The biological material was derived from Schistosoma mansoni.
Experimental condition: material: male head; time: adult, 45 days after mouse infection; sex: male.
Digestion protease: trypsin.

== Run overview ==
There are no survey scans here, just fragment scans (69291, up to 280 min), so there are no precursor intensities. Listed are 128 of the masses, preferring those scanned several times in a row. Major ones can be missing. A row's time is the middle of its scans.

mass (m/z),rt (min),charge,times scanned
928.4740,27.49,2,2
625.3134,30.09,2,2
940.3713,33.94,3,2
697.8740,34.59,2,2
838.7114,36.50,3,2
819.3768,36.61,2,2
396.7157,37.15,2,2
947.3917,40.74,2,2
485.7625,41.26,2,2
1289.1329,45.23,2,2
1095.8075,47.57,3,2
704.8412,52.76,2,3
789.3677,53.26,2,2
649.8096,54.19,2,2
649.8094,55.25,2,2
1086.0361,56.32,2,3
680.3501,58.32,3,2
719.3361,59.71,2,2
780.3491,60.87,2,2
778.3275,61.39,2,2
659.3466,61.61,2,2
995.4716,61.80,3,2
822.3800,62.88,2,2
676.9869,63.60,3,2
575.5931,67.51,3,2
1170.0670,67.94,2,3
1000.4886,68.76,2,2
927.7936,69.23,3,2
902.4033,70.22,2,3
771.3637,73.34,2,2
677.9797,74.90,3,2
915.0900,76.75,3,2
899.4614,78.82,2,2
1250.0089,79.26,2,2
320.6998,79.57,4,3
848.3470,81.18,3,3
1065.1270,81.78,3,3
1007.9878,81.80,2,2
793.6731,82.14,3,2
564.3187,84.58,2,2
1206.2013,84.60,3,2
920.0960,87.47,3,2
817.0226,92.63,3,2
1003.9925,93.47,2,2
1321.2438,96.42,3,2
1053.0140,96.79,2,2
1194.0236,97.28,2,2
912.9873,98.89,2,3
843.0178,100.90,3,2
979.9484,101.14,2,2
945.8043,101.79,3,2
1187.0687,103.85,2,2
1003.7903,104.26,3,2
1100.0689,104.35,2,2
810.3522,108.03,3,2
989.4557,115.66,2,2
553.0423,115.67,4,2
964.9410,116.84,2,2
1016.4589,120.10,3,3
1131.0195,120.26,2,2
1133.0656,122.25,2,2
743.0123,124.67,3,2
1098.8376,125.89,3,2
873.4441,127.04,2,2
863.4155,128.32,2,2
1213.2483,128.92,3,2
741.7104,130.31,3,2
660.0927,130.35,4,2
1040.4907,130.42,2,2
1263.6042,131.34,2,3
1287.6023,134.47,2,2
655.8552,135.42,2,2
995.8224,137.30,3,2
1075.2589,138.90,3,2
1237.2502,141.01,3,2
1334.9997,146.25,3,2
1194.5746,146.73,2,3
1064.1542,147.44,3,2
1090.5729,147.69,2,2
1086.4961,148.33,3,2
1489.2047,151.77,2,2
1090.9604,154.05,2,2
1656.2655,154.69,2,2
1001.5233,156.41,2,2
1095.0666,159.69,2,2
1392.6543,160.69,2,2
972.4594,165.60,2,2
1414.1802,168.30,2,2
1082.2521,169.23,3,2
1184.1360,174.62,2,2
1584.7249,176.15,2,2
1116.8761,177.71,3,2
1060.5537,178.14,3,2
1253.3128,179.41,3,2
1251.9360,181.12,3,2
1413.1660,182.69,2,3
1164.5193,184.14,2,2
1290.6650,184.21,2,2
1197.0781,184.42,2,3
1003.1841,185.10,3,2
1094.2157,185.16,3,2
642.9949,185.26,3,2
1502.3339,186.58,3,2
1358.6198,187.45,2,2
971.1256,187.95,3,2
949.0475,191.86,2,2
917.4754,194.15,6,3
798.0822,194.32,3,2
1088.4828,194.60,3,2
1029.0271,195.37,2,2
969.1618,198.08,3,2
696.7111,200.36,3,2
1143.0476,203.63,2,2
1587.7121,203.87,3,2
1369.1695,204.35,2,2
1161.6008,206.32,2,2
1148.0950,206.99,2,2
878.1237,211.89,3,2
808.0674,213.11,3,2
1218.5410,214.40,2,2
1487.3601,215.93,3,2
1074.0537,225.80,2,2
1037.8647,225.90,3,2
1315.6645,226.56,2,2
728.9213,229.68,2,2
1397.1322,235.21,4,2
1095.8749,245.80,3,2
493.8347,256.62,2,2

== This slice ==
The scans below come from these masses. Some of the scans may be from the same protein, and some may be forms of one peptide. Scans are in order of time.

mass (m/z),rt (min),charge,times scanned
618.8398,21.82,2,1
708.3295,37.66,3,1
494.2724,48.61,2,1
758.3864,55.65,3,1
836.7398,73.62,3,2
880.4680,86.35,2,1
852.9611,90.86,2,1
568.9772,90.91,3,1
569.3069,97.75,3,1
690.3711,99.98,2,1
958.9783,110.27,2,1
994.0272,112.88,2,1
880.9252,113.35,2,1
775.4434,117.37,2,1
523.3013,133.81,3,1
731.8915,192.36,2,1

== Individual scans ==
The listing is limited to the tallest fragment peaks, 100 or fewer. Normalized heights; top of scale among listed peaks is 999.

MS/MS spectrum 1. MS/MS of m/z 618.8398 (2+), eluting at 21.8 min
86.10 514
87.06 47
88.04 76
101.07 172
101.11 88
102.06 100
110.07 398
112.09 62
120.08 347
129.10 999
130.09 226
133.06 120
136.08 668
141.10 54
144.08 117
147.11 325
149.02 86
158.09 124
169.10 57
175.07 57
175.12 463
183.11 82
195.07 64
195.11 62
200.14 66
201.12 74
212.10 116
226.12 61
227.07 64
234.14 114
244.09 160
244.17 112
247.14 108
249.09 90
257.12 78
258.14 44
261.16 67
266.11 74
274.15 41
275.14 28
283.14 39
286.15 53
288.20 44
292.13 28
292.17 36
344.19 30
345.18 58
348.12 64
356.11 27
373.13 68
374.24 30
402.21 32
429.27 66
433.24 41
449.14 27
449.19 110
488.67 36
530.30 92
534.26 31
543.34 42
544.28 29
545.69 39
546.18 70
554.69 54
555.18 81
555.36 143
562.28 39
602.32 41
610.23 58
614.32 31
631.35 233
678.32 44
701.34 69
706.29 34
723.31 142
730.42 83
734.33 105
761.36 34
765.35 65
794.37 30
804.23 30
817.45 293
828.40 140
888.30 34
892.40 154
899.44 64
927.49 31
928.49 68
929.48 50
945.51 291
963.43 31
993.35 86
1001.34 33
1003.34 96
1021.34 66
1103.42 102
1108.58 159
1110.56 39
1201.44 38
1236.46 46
Ion assignments: [(175.12, "y1"), (530.30, "y5"), (631.35, "y6"), (730.42, "y7"), (817.45, "y8"), (945.51, "y9"), (1108.58, "y10"), (292.17, "b2"), (158.09, "y1-NH3"), (286.15, "y2-NH3"), (614.32, "y6-NH3"), (928.49, "y9-NH3"), (274.15, "b2-H2O"), (275.14, "b2-NH3"), (402.21, "b3-H2O"), (101.11, "a1"), (258.14, "int VTG"), (345.18, "int SVTG"), (86.10, "imm L/I"), (101.07, "imm Q"), (112.09, "imm R-NH3"), (136.08, "imm Y")]
Suggested sequence: KYQSVTGGIQR
Conf.: 0.99

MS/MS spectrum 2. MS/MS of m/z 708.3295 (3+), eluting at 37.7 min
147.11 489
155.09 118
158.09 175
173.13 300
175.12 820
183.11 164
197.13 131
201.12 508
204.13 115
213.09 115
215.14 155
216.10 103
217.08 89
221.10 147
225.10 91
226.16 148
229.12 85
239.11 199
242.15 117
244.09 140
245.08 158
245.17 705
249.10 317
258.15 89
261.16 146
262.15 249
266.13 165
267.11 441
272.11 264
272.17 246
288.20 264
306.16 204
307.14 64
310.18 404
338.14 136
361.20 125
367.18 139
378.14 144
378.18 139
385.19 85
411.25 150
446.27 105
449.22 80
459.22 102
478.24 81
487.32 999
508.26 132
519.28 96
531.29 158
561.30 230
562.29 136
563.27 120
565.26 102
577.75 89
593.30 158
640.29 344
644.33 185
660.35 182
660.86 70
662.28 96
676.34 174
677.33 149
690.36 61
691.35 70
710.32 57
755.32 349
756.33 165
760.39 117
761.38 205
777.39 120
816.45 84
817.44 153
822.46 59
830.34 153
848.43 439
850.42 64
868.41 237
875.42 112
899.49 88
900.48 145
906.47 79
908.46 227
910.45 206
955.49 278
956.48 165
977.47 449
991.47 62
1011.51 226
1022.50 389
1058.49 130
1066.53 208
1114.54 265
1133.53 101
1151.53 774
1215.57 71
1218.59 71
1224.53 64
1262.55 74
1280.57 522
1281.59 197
Ion assignments: [(175.12, "y1"), (306.16, "y2"), (676.34, "y5"), (777.39, "y6"), (848.43, "y7"), (977.47, "y8"), (1114.54, "y9"), (1215.57, "y10"), (266.13, "b2"), (508.26, "b4"), (158.09, "y1-NH3"), (249.10, "b2-NH3"), (361.20, "b3-H2O"), (991.47, "b9-H2O"), (565.26, "b10-NH3^2")]
Suggested sequence: HQLEAQSNTHEATIQEMR
Conf.: 0.90
Likely co-fragmented peptide: HEENFTENELR (2+), giving b2 267.11, y2 288.20, y4 531.29, y6 761.38, y8 1022.50, y9 1151.53, y10 1280.57

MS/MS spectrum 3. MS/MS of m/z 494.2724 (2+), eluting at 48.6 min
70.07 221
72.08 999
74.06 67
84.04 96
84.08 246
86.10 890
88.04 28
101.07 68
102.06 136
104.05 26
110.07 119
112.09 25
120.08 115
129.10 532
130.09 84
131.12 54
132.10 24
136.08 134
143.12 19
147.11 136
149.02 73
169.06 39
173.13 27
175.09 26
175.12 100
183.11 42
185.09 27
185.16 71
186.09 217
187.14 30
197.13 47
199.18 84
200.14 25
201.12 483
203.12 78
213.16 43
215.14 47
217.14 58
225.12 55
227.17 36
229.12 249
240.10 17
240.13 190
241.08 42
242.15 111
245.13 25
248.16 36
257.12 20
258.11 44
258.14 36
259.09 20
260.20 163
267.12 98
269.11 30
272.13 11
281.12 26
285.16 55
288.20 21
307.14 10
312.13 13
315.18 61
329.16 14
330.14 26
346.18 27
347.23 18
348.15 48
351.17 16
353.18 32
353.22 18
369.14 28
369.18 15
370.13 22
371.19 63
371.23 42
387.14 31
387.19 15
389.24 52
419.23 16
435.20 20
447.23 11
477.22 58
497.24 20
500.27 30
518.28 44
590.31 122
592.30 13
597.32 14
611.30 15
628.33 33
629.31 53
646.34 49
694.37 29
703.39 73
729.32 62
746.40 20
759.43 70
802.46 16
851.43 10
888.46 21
Ion assignments: [(132.10, "y1"), (260.20, "y2"), (389.24, "y3"), (518.28, "y4"), (646.34, "y5"), (759.43, "y6"), (888.46, "y7"), (229.12, "b2"), (371.23, "y3-H2O"), (500.27, "y4-H2O"), (628.33, "y5-H2O"), (629.31, "y5-NH3"), (201.12, "a2"), (353.18, "int ELQ-H2O"), (369.18, "int EEK-H2O"), (371.19, "int ELQ"), (387.19, "int EEK"), (72.08, "imm V"), (84.04, "imm E-H2O"), (84.08, "imm K-NH3"), (86.10, "imm L/I"), (101.07, "imm Q"), (102.06, "imm E")]
Suggested sequence: VELQEEKI
Conf.: 0.99

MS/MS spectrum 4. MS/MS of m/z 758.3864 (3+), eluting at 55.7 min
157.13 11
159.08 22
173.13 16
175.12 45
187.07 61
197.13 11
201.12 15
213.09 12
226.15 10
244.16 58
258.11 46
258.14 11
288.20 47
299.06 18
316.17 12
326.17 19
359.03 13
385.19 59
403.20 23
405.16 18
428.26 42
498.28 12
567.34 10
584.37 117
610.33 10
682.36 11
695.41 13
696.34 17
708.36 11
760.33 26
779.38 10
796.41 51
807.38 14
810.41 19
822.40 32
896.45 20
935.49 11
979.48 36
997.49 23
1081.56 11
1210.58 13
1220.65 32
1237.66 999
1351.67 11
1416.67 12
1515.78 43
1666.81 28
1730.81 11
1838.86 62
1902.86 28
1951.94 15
Ion assignments: [(708.36, "y6"), (822.40, "y7"), (935.49, "y8"), (896.45, "b8"), (997.49, "b9"), (1210.58, "b11"), (258.14, "y2-NH3"), (403.20, "y7-NH3^2"), (979.48, "b9-H2O")]
Suggested sequence: KLESTHAETVNQLNSFQAQK
Conf.: 0.90

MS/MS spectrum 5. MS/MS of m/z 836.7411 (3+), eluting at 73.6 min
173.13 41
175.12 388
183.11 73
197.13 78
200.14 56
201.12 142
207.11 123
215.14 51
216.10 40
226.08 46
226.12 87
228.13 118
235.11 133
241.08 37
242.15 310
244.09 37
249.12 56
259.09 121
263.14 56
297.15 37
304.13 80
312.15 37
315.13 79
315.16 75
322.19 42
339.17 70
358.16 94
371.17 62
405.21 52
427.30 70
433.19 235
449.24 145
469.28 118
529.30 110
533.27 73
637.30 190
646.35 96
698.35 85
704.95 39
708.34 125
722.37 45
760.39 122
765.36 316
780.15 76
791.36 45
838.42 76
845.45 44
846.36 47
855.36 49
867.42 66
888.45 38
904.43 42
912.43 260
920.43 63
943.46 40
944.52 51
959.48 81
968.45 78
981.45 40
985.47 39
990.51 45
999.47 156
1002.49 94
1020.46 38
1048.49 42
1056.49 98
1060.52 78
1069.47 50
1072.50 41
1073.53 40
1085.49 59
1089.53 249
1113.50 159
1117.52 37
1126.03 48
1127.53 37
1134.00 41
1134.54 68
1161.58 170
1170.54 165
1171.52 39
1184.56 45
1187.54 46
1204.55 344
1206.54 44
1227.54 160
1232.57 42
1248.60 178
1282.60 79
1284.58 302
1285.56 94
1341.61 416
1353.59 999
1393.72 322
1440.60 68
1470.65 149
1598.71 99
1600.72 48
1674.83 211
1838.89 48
Ion assignments: [(175.12, "y1"), (405.21, "y3"), (533.27, "y4"), (646.35, "y5"), (760.39, "y6"), (888.45, "y7"), (1002.49, "y8"), (1089.53, "y9"), (1204.55, "y10"), (1341.61, "y11"), (1470.65, "y12"), (1598.71, "y13"), (920.43, "y15^2"), (1020.46, "y17^2"), (242.15, "b2"), (469.28, "b4"), (315.16, "y5-NH3^2"), (985.47, "y8-NH3"), (1072.50, "y9-NH3"), (1187.54, "y10-NH3"), (315.13, "int NAE")]
Suggested sequence: IQLNAELQQEHDSNQNLQTER
Conf.: 0.99

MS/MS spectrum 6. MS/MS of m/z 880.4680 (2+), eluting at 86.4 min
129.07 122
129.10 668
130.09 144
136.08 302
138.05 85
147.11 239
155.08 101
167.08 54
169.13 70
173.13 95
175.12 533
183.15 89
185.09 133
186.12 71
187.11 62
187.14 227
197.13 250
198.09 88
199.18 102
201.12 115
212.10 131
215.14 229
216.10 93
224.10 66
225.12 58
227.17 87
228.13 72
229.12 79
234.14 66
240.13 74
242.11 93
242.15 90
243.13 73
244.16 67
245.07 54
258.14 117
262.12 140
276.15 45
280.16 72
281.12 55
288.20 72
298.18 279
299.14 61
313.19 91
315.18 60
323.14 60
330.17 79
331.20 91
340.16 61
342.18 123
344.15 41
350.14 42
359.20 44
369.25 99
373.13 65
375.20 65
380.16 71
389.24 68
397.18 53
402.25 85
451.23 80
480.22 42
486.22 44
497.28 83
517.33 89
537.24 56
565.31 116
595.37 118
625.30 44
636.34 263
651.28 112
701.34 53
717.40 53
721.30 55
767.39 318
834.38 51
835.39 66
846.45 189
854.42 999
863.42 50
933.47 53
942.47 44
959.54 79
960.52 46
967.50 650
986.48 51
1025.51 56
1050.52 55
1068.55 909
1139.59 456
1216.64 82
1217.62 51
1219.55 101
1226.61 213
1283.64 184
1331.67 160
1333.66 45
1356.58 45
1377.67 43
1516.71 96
Ion assignments: [(147.11, "y1"), (276.15, "y2"), (389.24, "y3"), (517.33, "y4"), (717.40, "y6"), (846.45, "y7"), (959.54, "y8"), (1216.64, "y10"), (1331.67, "y11"), (215.14, "b2"), (129.10, "y1-H2O"), (130.09, "y1-NH3"), (258.14, "y2-H2O"), (197.13, "b2-H2O"), (298.18, "b3-H2O"), (1025.51, "b9-H2O"), (187.14, "a2")]
Suggested sequence: LTTLDEQLEAEKLEK
Conf.: 0.99

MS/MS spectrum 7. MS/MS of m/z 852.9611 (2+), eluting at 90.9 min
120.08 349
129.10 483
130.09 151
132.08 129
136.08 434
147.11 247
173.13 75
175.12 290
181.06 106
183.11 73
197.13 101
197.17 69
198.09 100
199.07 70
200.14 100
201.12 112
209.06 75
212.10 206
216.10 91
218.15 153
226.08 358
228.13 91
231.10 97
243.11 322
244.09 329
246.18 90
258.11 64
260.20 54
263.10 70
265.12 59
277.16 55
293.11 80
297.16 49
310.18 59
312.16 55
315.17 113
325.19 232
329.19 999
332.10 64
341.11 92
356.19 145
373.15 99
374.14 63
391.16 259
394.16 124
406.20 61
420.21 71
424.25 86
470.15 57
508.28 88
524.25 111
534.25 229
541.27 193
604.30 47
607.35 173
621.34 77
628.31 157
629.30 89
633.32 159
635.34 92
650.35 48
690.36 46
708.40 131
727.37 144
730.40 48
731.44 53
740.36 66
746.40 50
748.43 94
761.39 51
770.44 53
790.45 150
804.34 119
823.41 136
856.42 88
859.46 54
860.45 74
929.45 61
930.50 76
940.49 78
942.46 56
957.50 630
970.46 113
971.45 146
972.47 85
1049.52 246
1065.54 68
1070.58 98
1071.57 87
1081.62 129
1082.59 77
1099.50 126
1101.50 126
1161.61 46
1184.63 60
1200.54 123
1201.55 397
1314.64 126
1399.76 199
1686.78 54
Ion assignments: [(147.11, "y1"), (218.15, "y2"), (420.21, "y4"), (534.25, "y5"), (633.32, "y6"), (746.40, "y7"), (860.45, "y8"), (957.50, "y9"), (1070.58, "y10"), (635.34, "b5"), (748.43, "b6"), (129.10, "y1-H2O"), (130.09, "y1-NH3"), (200.14, "y2-H2O"), (201.12, "y2-NH3"), (315.17, "y3-H2O"), (607.35, "a5"), (325.19, "int LPN"), (394.16, "int TEY"), (406.20, "int EYL"), (424.25, "int PNIV"), (136.08, "imm Y")]
Suggested sequence: KTEYLLPNIVNSDAK
Conf.: 0.99

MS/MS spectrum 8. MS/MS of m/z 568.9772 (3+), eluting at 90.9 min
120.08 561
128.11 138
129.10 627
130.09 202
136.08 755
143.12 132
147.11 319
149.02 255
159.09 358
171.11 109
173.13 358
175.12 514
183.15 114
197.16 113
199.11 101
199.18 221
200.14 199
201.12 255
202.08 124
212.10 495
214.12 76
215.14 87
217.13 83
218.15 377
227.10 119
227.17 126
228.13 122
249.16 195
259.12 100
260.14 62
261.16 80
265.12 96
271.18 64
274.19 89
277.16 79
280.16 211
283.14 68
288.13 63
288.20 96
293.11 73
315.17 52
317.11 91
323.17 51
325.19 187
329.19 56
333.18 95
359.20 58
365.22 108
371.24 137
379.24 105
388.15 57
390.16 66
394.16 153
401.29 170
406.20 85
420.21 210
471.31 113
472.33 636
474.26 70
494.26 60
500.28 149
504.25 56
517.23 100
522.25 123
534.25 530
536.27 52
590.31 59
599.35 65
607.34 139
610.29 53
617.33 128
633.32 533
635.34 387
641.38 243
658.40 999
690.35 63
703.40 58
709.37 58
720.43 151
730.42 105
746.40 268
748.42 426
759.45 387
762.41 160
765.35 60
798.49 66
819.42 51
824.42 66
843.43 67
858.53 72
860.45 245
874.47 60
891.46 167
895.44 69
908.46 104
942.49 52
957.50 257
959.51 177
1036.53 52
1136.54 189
The same neutral mass as scan 7, in a different charge state and at about the same time. Shared peaks include that scan's y1, y2, y4, y5, y6, y7, y8 and y9.
Ion assignments: [(147.11, "y1"), (218.15, "y2"), (333.18, "y3"), (420.21, "y4"), (534.25, "y5"), (633.32, "y6"), (746.40, "y7"), (860.45, "y8"), (957.50, "y9"), (359.20, "b3"), (522.25, "b4"), (635.34, "b5"), (748.42, "b6"), (959.51, "b8"), (129.10, "y1-H2O"), (130.09, "y1-NH3"), (200.14, "y2-H2O"), (201.12, "y2-NH3"), (315.17, "y3-H2O"), (517.23, "y5-NH3"), (617.33, "b5-H2O"), (730.42, "b6-H2O"), (942.49, "b8-NH3"), (494.26, "a4"), (607.34, "a5"), (317.11, "int NSD"), (325.19, "int LPN"), (388.15, "int NSDA"), (394.16, "int TEY"), (406.20, "int EYL"), (136.08, "imm Y")]
Suggested sequence: KTEYLLPNIVNSDAK
Conf.: 0.99

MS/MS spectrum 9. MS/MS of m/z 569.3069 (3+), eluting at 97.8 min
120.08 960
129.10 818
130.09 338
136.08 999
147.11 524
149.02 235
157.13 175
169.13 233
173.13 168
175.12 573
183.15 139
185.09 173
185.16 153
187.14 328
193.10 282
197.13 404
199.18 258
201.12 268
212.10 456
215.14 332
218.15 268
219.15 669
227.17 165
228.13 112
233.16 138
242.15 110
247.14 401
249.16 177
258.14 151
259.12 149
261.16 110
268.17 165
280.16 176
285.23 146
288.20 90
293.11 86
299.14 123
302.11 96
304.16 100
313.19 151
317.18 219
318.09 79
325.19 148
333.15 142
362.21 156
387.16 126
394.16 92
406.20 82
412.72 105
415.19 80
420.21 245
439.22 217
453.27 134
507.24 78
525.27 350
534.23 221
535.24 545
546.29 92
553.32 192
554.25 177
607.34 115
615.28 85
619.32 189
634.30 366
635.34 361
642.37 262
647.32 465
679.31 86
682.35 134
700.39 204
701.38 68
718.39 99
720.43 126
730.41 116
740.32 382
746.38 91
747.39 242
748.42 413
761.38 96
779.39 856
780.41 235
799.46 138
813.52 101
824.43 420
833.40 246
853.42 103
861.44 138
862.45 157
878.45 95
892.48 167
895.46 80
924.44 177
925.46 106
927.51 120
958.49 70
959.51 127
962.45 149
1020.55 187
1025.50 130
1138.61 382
Against scan 8, the neutral mass is about 0.99 Da heavier. Shared peaks include that scan's b5, b6, b8, y1, y2 and y4. Moved by the same mass: that scan's y5 to 535.24, y6 to 634.30, y7 to 747.39, y8 to 861.44, y9 to 958.49.
Ion assignments: [(147.11, "y1"), (218.15, "y2"), (420.21, "y4"), (535.24, "y5"), (634.30, "y6"), (747.39, "y7"), (861.44, "y8"), (958.49, "y9"), (635.34, "b5"), (748.42, "b6"), (959.51, "b8"), (780.41, "b14^2"), (129.10, "y1-H2O"), (130.09, "y1-NH3"), (201.12, "y2-NH3"), (730.41, "b6-H2O"), (720.43, "a6"), (318.09, "int N[Deamidated]SD"), (325.19, "int LPN"), (394.16, "int TEY"), (406.20, "int EYL"), (507.24, "int TEYL"), (136.08, "imm Y")]
Suggested sequence: KTEYLLPNIVN[Deamidated]SDAK
Conf.: 0.99

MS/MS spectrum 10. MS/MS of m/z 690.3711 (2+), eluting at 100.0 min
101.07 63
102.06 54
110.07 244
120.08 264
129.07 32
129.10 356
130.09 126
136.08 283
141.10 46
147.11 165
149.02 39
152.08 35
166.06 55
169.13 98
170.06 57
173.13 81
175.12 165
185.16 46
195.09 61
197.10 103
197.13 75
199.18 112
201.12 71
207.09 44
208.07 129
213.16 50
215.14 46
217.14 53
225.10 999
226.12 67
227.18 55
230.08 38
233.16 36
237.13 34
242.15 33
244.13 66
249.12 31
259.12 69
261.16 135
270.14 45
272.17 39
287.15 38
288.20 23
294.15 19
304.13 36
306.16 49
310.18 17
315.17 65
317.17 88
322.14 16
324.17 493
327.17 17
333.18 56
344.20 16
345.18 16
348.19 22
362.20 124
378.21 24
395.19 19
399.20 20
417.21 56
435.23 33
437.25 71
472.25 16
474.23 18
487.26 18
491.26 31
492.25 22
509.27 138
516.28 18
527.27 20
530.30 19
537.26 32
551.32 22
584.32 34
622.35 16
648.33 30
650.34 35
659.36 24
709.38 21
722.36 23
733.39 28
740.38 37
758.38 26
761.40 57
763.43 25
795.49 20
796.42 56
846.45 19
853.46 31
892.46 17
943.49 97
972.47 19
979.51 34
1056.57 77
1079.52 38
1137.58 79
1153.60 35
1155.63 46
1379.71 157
Ion assignments: [(147.11, "y1"), (261.16, "y2"), (362.20, "y3"), (509.27, "y4"), (622.35, "y5"), (709.38, "y6"), (796.42, "y7"), (943.49, "y8"), (472.25, "y8^2"), (1056.57, "y9"), (1155.63, "y10"), (225.10, "b2"), (324.17, "b3"), (437.25, "b4"), (584.32, "b5"), (758.38, "b7"), (129.10, "y1-H2O"), (130.09, "y1-NH3"), (244.13, "y2-NH3"), (344.20, "y3-H2O"), (345.18, "y3-NH3"), (491.26, "y4-H2O"), (492.25, "y4-NH3"), (207.09, "b2-H2O"), (306.16, "b3-H2O"), (740.38, "b7-H2O"), (853.46, "b8-H2O"), (197.10, "a2"), (173.13, "int SI-CO"), (185.16, "int VL-CO"), (201.12, "int SI"), (213.16, "int VL"), (237.13, "int HV"), (249.12, "int FT"), (304.13, "int FSS-H2O"), (322.14, "int FSS"), (435.23, "int LFSS"), (110.07, "imm H"), (120.08, "imm F")]
Suggested sequence: SHVLFSSIFTNK
Conf.: 0.99

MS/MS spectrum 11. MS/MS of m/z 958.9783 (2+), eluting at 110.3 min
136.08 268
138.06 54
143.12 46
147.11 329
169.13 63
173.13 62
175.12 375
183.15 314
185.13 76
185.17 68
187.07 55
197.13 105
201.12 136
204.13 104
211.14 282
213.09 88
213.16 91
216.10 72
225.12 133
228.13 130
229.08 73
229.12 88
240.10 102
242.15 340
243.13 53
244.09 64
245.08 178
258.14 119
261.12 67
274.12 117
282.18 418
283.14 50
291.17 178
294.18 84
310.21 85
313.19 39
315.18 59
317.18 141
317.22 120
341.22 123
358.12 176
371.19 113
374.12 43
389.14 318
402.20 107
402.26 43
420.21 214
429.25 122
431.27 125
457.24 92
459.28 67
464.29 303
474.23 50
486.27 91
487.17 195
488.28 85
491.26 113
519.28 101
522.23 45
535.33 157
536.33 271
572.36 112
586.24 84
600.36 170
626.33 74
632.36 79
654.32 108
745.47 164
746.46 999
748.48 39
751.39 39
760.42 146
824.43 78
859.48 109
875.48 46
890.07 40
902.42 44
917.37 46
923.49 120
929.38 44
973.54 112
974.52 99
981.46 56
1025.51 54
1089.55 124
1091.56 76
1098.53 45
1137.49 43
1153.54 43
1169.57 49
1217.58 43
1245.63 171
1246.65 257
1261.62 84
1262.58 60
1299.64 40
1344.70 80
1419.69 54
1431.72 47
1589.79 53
Ion assignments: [(147.11, "y1"), (204.13, "y2"), (291.17, "y3"), (420.21, "y4"), (519.28, "y5"), (632.36, "y6"), (760.42, "y7"), (859.48, "y8"), (242.15, "b2"), (371.19, "b3"), (402.20, "y4-H2O"), (225.12, "b2-NH3")]
Suggested sequence: LQEQGENC[Carbamidomethyl]VVQLVESGK
Conf.: 0.90

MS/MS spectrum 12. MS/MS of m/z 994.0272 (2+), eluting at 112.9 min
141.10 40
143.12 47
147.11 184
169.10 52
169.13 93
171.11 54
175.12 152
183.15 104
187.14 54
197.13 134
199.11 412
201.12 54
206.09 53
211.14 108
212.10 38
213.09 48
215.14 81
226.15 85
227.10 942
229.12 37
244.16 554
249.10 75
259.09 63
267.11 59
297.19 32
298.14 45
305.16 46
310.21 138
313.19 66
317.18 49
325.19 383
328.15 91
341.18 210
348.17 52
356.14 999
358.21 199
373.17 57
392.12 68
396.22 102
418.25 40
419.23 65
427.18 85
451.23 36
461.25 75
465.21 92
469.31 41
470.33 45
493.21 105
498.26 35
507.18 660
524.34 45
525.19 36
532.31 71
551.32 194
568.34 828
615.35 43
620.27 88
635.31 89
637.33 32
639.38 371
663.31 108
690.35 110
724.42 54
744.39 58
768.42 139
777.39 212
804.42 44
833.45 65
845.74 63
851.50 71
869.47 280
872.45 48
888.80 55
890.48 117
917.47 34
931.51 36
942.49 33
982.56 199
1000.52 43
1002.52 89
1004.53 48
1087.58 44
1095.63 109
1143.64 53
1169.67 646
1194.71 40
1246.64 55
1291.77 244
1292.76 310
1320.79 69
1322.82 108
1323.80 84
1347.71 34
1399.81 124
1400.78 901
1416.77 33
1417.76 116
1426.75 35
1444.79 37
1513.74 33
Ion assignments: none made
Suggested sequence: not identified

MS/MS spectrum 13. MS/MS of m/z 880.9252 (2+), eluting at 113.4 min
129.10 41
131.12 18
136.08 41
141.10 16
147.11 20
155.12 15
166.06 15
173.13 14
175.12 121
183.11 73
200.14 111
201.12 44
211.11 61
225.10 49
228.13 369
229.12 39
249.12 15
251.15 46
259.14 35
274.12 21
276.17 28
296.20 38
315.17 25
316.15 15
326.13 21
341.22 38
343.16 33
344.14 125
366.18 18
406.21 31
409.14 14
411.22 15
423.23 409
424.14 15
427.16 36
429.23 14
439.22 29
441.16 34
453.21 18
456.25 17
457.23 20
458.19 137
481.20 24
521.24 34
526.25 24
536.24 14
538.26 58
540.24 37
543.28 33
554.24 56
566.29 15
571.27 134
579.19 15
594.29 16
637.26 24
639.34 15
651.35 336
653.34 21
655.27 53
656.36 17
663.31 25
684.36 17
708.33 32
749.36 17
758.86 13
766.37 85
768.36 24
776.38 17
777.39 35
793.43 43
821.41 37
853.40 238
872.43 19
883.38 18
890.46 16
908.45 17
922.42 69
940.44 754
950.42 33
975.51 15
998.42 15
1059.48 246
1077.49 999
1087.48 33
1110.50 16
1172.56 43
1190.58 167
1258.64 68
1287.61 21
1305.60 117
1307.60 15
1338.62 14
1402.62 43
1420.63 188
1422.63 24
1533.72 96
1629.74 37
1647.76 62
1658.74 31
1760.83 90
Ion assignments: [(175.12, "y1"), (276.17, "y2"), (423.23, "y3"), (538.26, "y4"), (651.35, "y5"), (766.37, "y6"), (853.40, "y7"), (940.44, "y8"), (1077.49, "y9"), (1190.58, "y10"), (1305.60, "y11"), (1420.63, "y12"), (1533.72, "y13"), (1647.76, "y14"), (228.13, "b2"), (341.22, "b3"), (456.25, "b4"), (571.27, "b5"), (684.36, "b6"), (821.41, "b7"), (908.45, "b8"), (1110.50, "b10"), (1338.62, "b12"), (259.14, "y2-NH3"), (406.21, "y3-NH3"), (521.24, "y4-NH3"), (922.42, "y8-H2O"), (1059.48, "y9-H2O"), (1172.56, "y10-H2O"), (1287.61, "y11-H2O"), (1402.62, "y12-H2O"), (1629.74, "y14-H2O"), (211.11, "b2-NH3"), (439.22, "b4-NH3"), (554.24, "b5-NH3"), (200.14, "a2"), (543.28, "a5"), (656.36, "a6"), (1760.83, "precursor"), (201.12, "int LD-CO"), (225.10, "int HS"), (229.12, "int LD"), (249.12, "int FT"), (251.15, "int IH"), (316.15, "int SDI"), (343.16, "int NLD"), (344.14, "int LDD"), (366.18, "int DIH"), (427.16, "int HSSD"), (453.21, "int DIHS"), (457.23, "int LDDI"), (458.19, "int NLDD"), (481.20, "int DDIH")]
Suggested sequence: INLDDIHSSDIDFTR
Conf.: 0.99

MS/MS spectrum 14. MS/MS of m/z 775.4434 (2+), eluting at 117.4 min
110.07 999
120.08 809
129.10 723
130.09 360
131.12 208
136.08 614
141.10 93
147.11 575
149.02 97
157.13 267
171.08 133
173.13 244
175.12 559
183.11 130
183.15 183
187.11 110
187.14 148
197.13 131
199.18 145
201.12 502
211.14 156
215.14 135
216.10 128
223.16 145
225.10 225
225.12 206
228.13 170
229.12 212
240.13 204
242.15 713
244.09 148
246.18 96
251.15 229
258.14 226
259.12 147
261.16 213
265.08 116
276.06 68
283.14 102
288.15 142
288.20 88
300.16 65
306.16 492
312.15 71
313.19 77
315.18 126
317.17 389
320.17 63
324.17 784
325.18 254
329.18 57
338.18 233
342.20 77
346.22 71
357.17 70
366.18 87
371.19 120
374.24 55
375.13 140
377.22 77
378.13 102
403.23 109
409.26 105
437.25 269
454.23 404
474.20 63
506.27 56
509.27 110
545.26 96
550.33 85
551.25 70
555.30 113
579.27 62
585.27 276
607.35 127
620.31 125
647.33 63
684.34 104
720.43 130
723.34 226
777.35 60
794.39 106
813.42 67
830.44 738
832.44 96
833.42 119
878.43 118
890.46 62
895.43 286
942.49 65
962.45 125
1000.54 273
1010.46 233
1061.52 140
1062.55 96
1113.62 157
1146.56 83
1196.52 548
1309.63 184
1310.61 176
Ion assignments: [(147.11, "y1"), (246.18, "y2"), (377.22, "y3"), (506.27, "y4"), (620.31, "y5"), (830.44, "y7"), (1000.54, "y9"), (1113.62, "y10"), (187.11, "b2"), (324.17, "b3"), (437.25, "b4"), (550.33, "b5"), (607.35, "b6"), (720.43, "b7"), (409.26, "b8^2"), (129.10, "y1-H2O"), (130.09, "y1-NH3"), (813.42, "y7-NH3"), (306.16, "b3-H2O"), (320.17, "int SHL-H2O"), (325.18, "int PLN"), (338.18, "int SHL"), (357.17, "int LNE"), (375.13, "int NEM"), (454.23, "int PLNE"), (474.20, "int NEMV"), (585.27, "int PLNEM"), (684.34, "int PLNEMV"), (110.07, "imm H")]
Suggested sequence: VSHLLGIPLNEMVK
Conf.: 0.99

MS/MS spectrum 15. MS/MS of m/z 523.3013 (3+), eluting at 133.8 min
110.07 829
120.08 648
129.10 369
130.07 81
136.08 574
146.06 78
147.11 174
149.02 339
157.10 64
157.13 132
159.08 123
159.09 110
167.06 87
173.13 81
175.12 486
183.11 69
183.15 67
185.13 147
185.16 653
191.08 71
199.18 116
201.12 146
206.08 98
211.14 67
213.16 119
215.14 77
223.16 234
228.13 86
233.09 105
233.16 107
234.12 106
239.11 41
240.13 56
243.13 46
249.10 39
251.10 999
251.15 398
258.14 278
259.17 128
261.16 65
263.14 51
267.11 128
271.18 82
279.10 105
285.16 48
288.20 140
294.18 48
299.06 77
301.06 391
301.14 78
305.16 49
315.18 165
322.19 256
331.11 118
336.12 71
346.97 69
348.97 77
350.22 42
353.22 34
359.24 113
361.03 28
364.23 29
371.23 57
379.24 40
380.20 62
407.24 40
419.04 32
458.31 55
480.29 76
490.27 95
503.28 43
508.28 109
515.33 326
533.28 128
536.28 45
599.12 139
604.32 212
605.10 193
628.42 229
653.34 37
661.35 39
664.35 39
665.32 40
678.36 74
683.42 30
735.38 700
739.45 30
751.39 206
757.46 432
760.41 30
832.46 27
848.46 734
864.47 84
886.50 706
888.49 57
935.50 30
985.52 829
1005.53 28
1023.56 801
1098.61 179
Ion assignments: [(175.12, "y1"), (322.19, "y2"), (678.36, "y5"), (735.38, "y6"), (848.46, "y7"), (985.52, "y8"), (1098.61, "y9"), (213.16, "b2"), (371.23, "b4"), (305.16, "y2-NH3"), (353.22, "b4-H2O"), (185.16, "a2"), (240.13, "int SAV-H2O"), (258.14, "int SAV"), (285.16, "int LGN"), (350.22, "int VLH"), (364.23, "int LHL"), (120.08, "imm F")]
Suggested sequence: VISAVLHLGNLEFR
Conf.: 0.99
Likely co-fragmented peptide: DYGVLHEELGVALR (3+), giving b2 279.10, y2 288.20, b3 336.12, y3 359.24, y4 458.31, y5 515.33, y6 628.42, y7 757.46, y8 886.50, y9 1023.56

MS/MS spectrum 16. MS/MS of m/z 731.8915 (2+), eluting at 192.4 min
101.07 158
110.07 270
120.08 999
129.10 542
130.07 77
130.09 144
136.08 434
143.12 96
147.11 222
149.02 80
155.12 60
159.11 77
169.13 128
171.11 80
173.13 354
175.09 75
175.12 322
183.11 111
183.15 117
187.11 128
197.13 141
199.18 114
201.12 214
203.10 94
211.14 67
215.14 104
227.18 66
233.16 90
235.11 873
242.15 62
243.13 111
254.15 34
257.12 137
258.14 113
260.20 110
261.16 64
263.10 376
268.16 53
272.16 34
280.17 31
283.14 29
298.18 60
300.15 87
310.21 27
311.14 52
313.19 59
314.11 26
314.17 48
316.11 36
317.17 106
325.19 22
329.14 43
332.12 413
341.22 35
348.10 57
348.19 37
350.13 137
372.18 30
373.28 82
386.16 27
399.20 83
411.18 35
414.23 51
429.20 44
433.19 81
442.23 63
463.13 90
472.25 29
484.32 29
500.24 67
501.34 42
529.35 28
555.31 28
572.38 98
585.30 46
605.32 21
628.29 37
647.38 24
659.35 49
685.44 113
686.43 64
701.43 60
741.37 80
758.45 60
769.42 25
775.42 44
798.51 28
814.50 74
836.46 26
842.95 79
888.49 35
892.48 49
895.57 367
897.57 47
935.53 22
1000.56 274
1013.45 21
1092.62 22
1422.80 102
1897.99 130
Ion assignments: [(147.11, "y1"), (260.20, "y2"), (373.28, "y3"), (501.34, "y4"), (572.38, "y5"), (701.43, "y6"), (814.50, "y7"), (1000.56, "y9"), (263.10, "b2"), (350.13, "b3"), (129.10, "y1-H2O"), (130.09, "y1-NH3"), (484.32, "y4-NH3"), (332.12, "b3-H2O"), (235.11, "a2"), (258.14, "int SIG"), (300.15, "int IGE"), (313.19, "int AQL"), (314.17, "int LEA"), (329.14, "int EAQ"), (429.20, "int GELE"), (442.23, "int LEAQ"), (120.08, "imm F")]
Suggested sequence: DFSIGELEAQLLK
Conf.: 0.99

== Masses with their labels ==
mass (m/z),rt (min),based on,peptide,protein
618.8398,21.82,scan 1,KYQSVTGGIQR,Paramyosin (A0A3Q0KFC9)
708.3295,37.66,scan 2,HQLEAQSNTHEATIQEMR,Paramyosin (A0A3Q0KFC9)
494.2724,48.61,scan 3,VELQEEKI,Uncharacterized protein (A0A5K4FAK2)
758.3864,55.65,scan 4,KLESTHAETVNQLNSFQAQK,Paramyosin (A0A3Q0KFC9)
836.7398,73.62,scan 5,IQLNAELQQEHDSNQNLQTER,Paramyosin (A0A3Q0KFC9)
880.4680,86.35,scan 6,LTTLDEQLEAEKLEK,Paramyosin (A0A3Q0KFC9)
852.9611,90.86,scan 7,KTEYLLPNIVNSDAK,Uncharacterized protein (A0A5K4FAK2)
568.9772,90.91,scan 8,KTEYLLPNIVNSDAK,Uncharacterized protein (A0A5K4FAK2)
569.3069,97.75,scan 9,KTEYLLPNIVN[Deamidated]SDAK,Uncharacterized protein (A0A5K4FAK2)
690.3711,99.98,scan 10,SHVLFSSIFTNK,Uncharacterized protein (A0A5K4FAK2)
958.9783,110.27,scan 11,LQEQGENC[Carbamidomethyl]VVQLVESGK,Paramyosin (A0A3Q0KFC9)
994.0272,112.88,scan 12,unknown,-
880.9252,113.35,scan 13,INLDDIHSSDIDFTR,Uncharacterized protein (A0A5K4FAK2)
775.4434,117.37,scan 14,VSHLLGIPLNEMVK,Paramyosin (A0A3Q0KFC9)
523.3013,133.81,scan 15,VISAVLHLGNLEFR,Paramyosin (A0A3Q0KFC9)
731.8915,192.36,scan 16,DFSIGELEAQLLK,Paramyosin (A0A3Q0KFC9)

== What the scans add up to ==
- Scans 1, 2, 4, 5, 6, 11, 14, 15 and 16: 9 peptides of Paramyosin (A0A3Q0KFC9). These scans cover residues 50-66, 219-231, 360-373, 392-405, 895-915, 1186-1203, 1457-1476, 1654-1664 and 1828-1842 of its 1994 residues.
- Scans 3, 7, 8, 9, 10 and 13: 4 peptides of Uncharacterized protein (A0A5K4FAK2). These scans cover residues 64-78, 85-99, 119-130 and 298-305 of its 305 residues.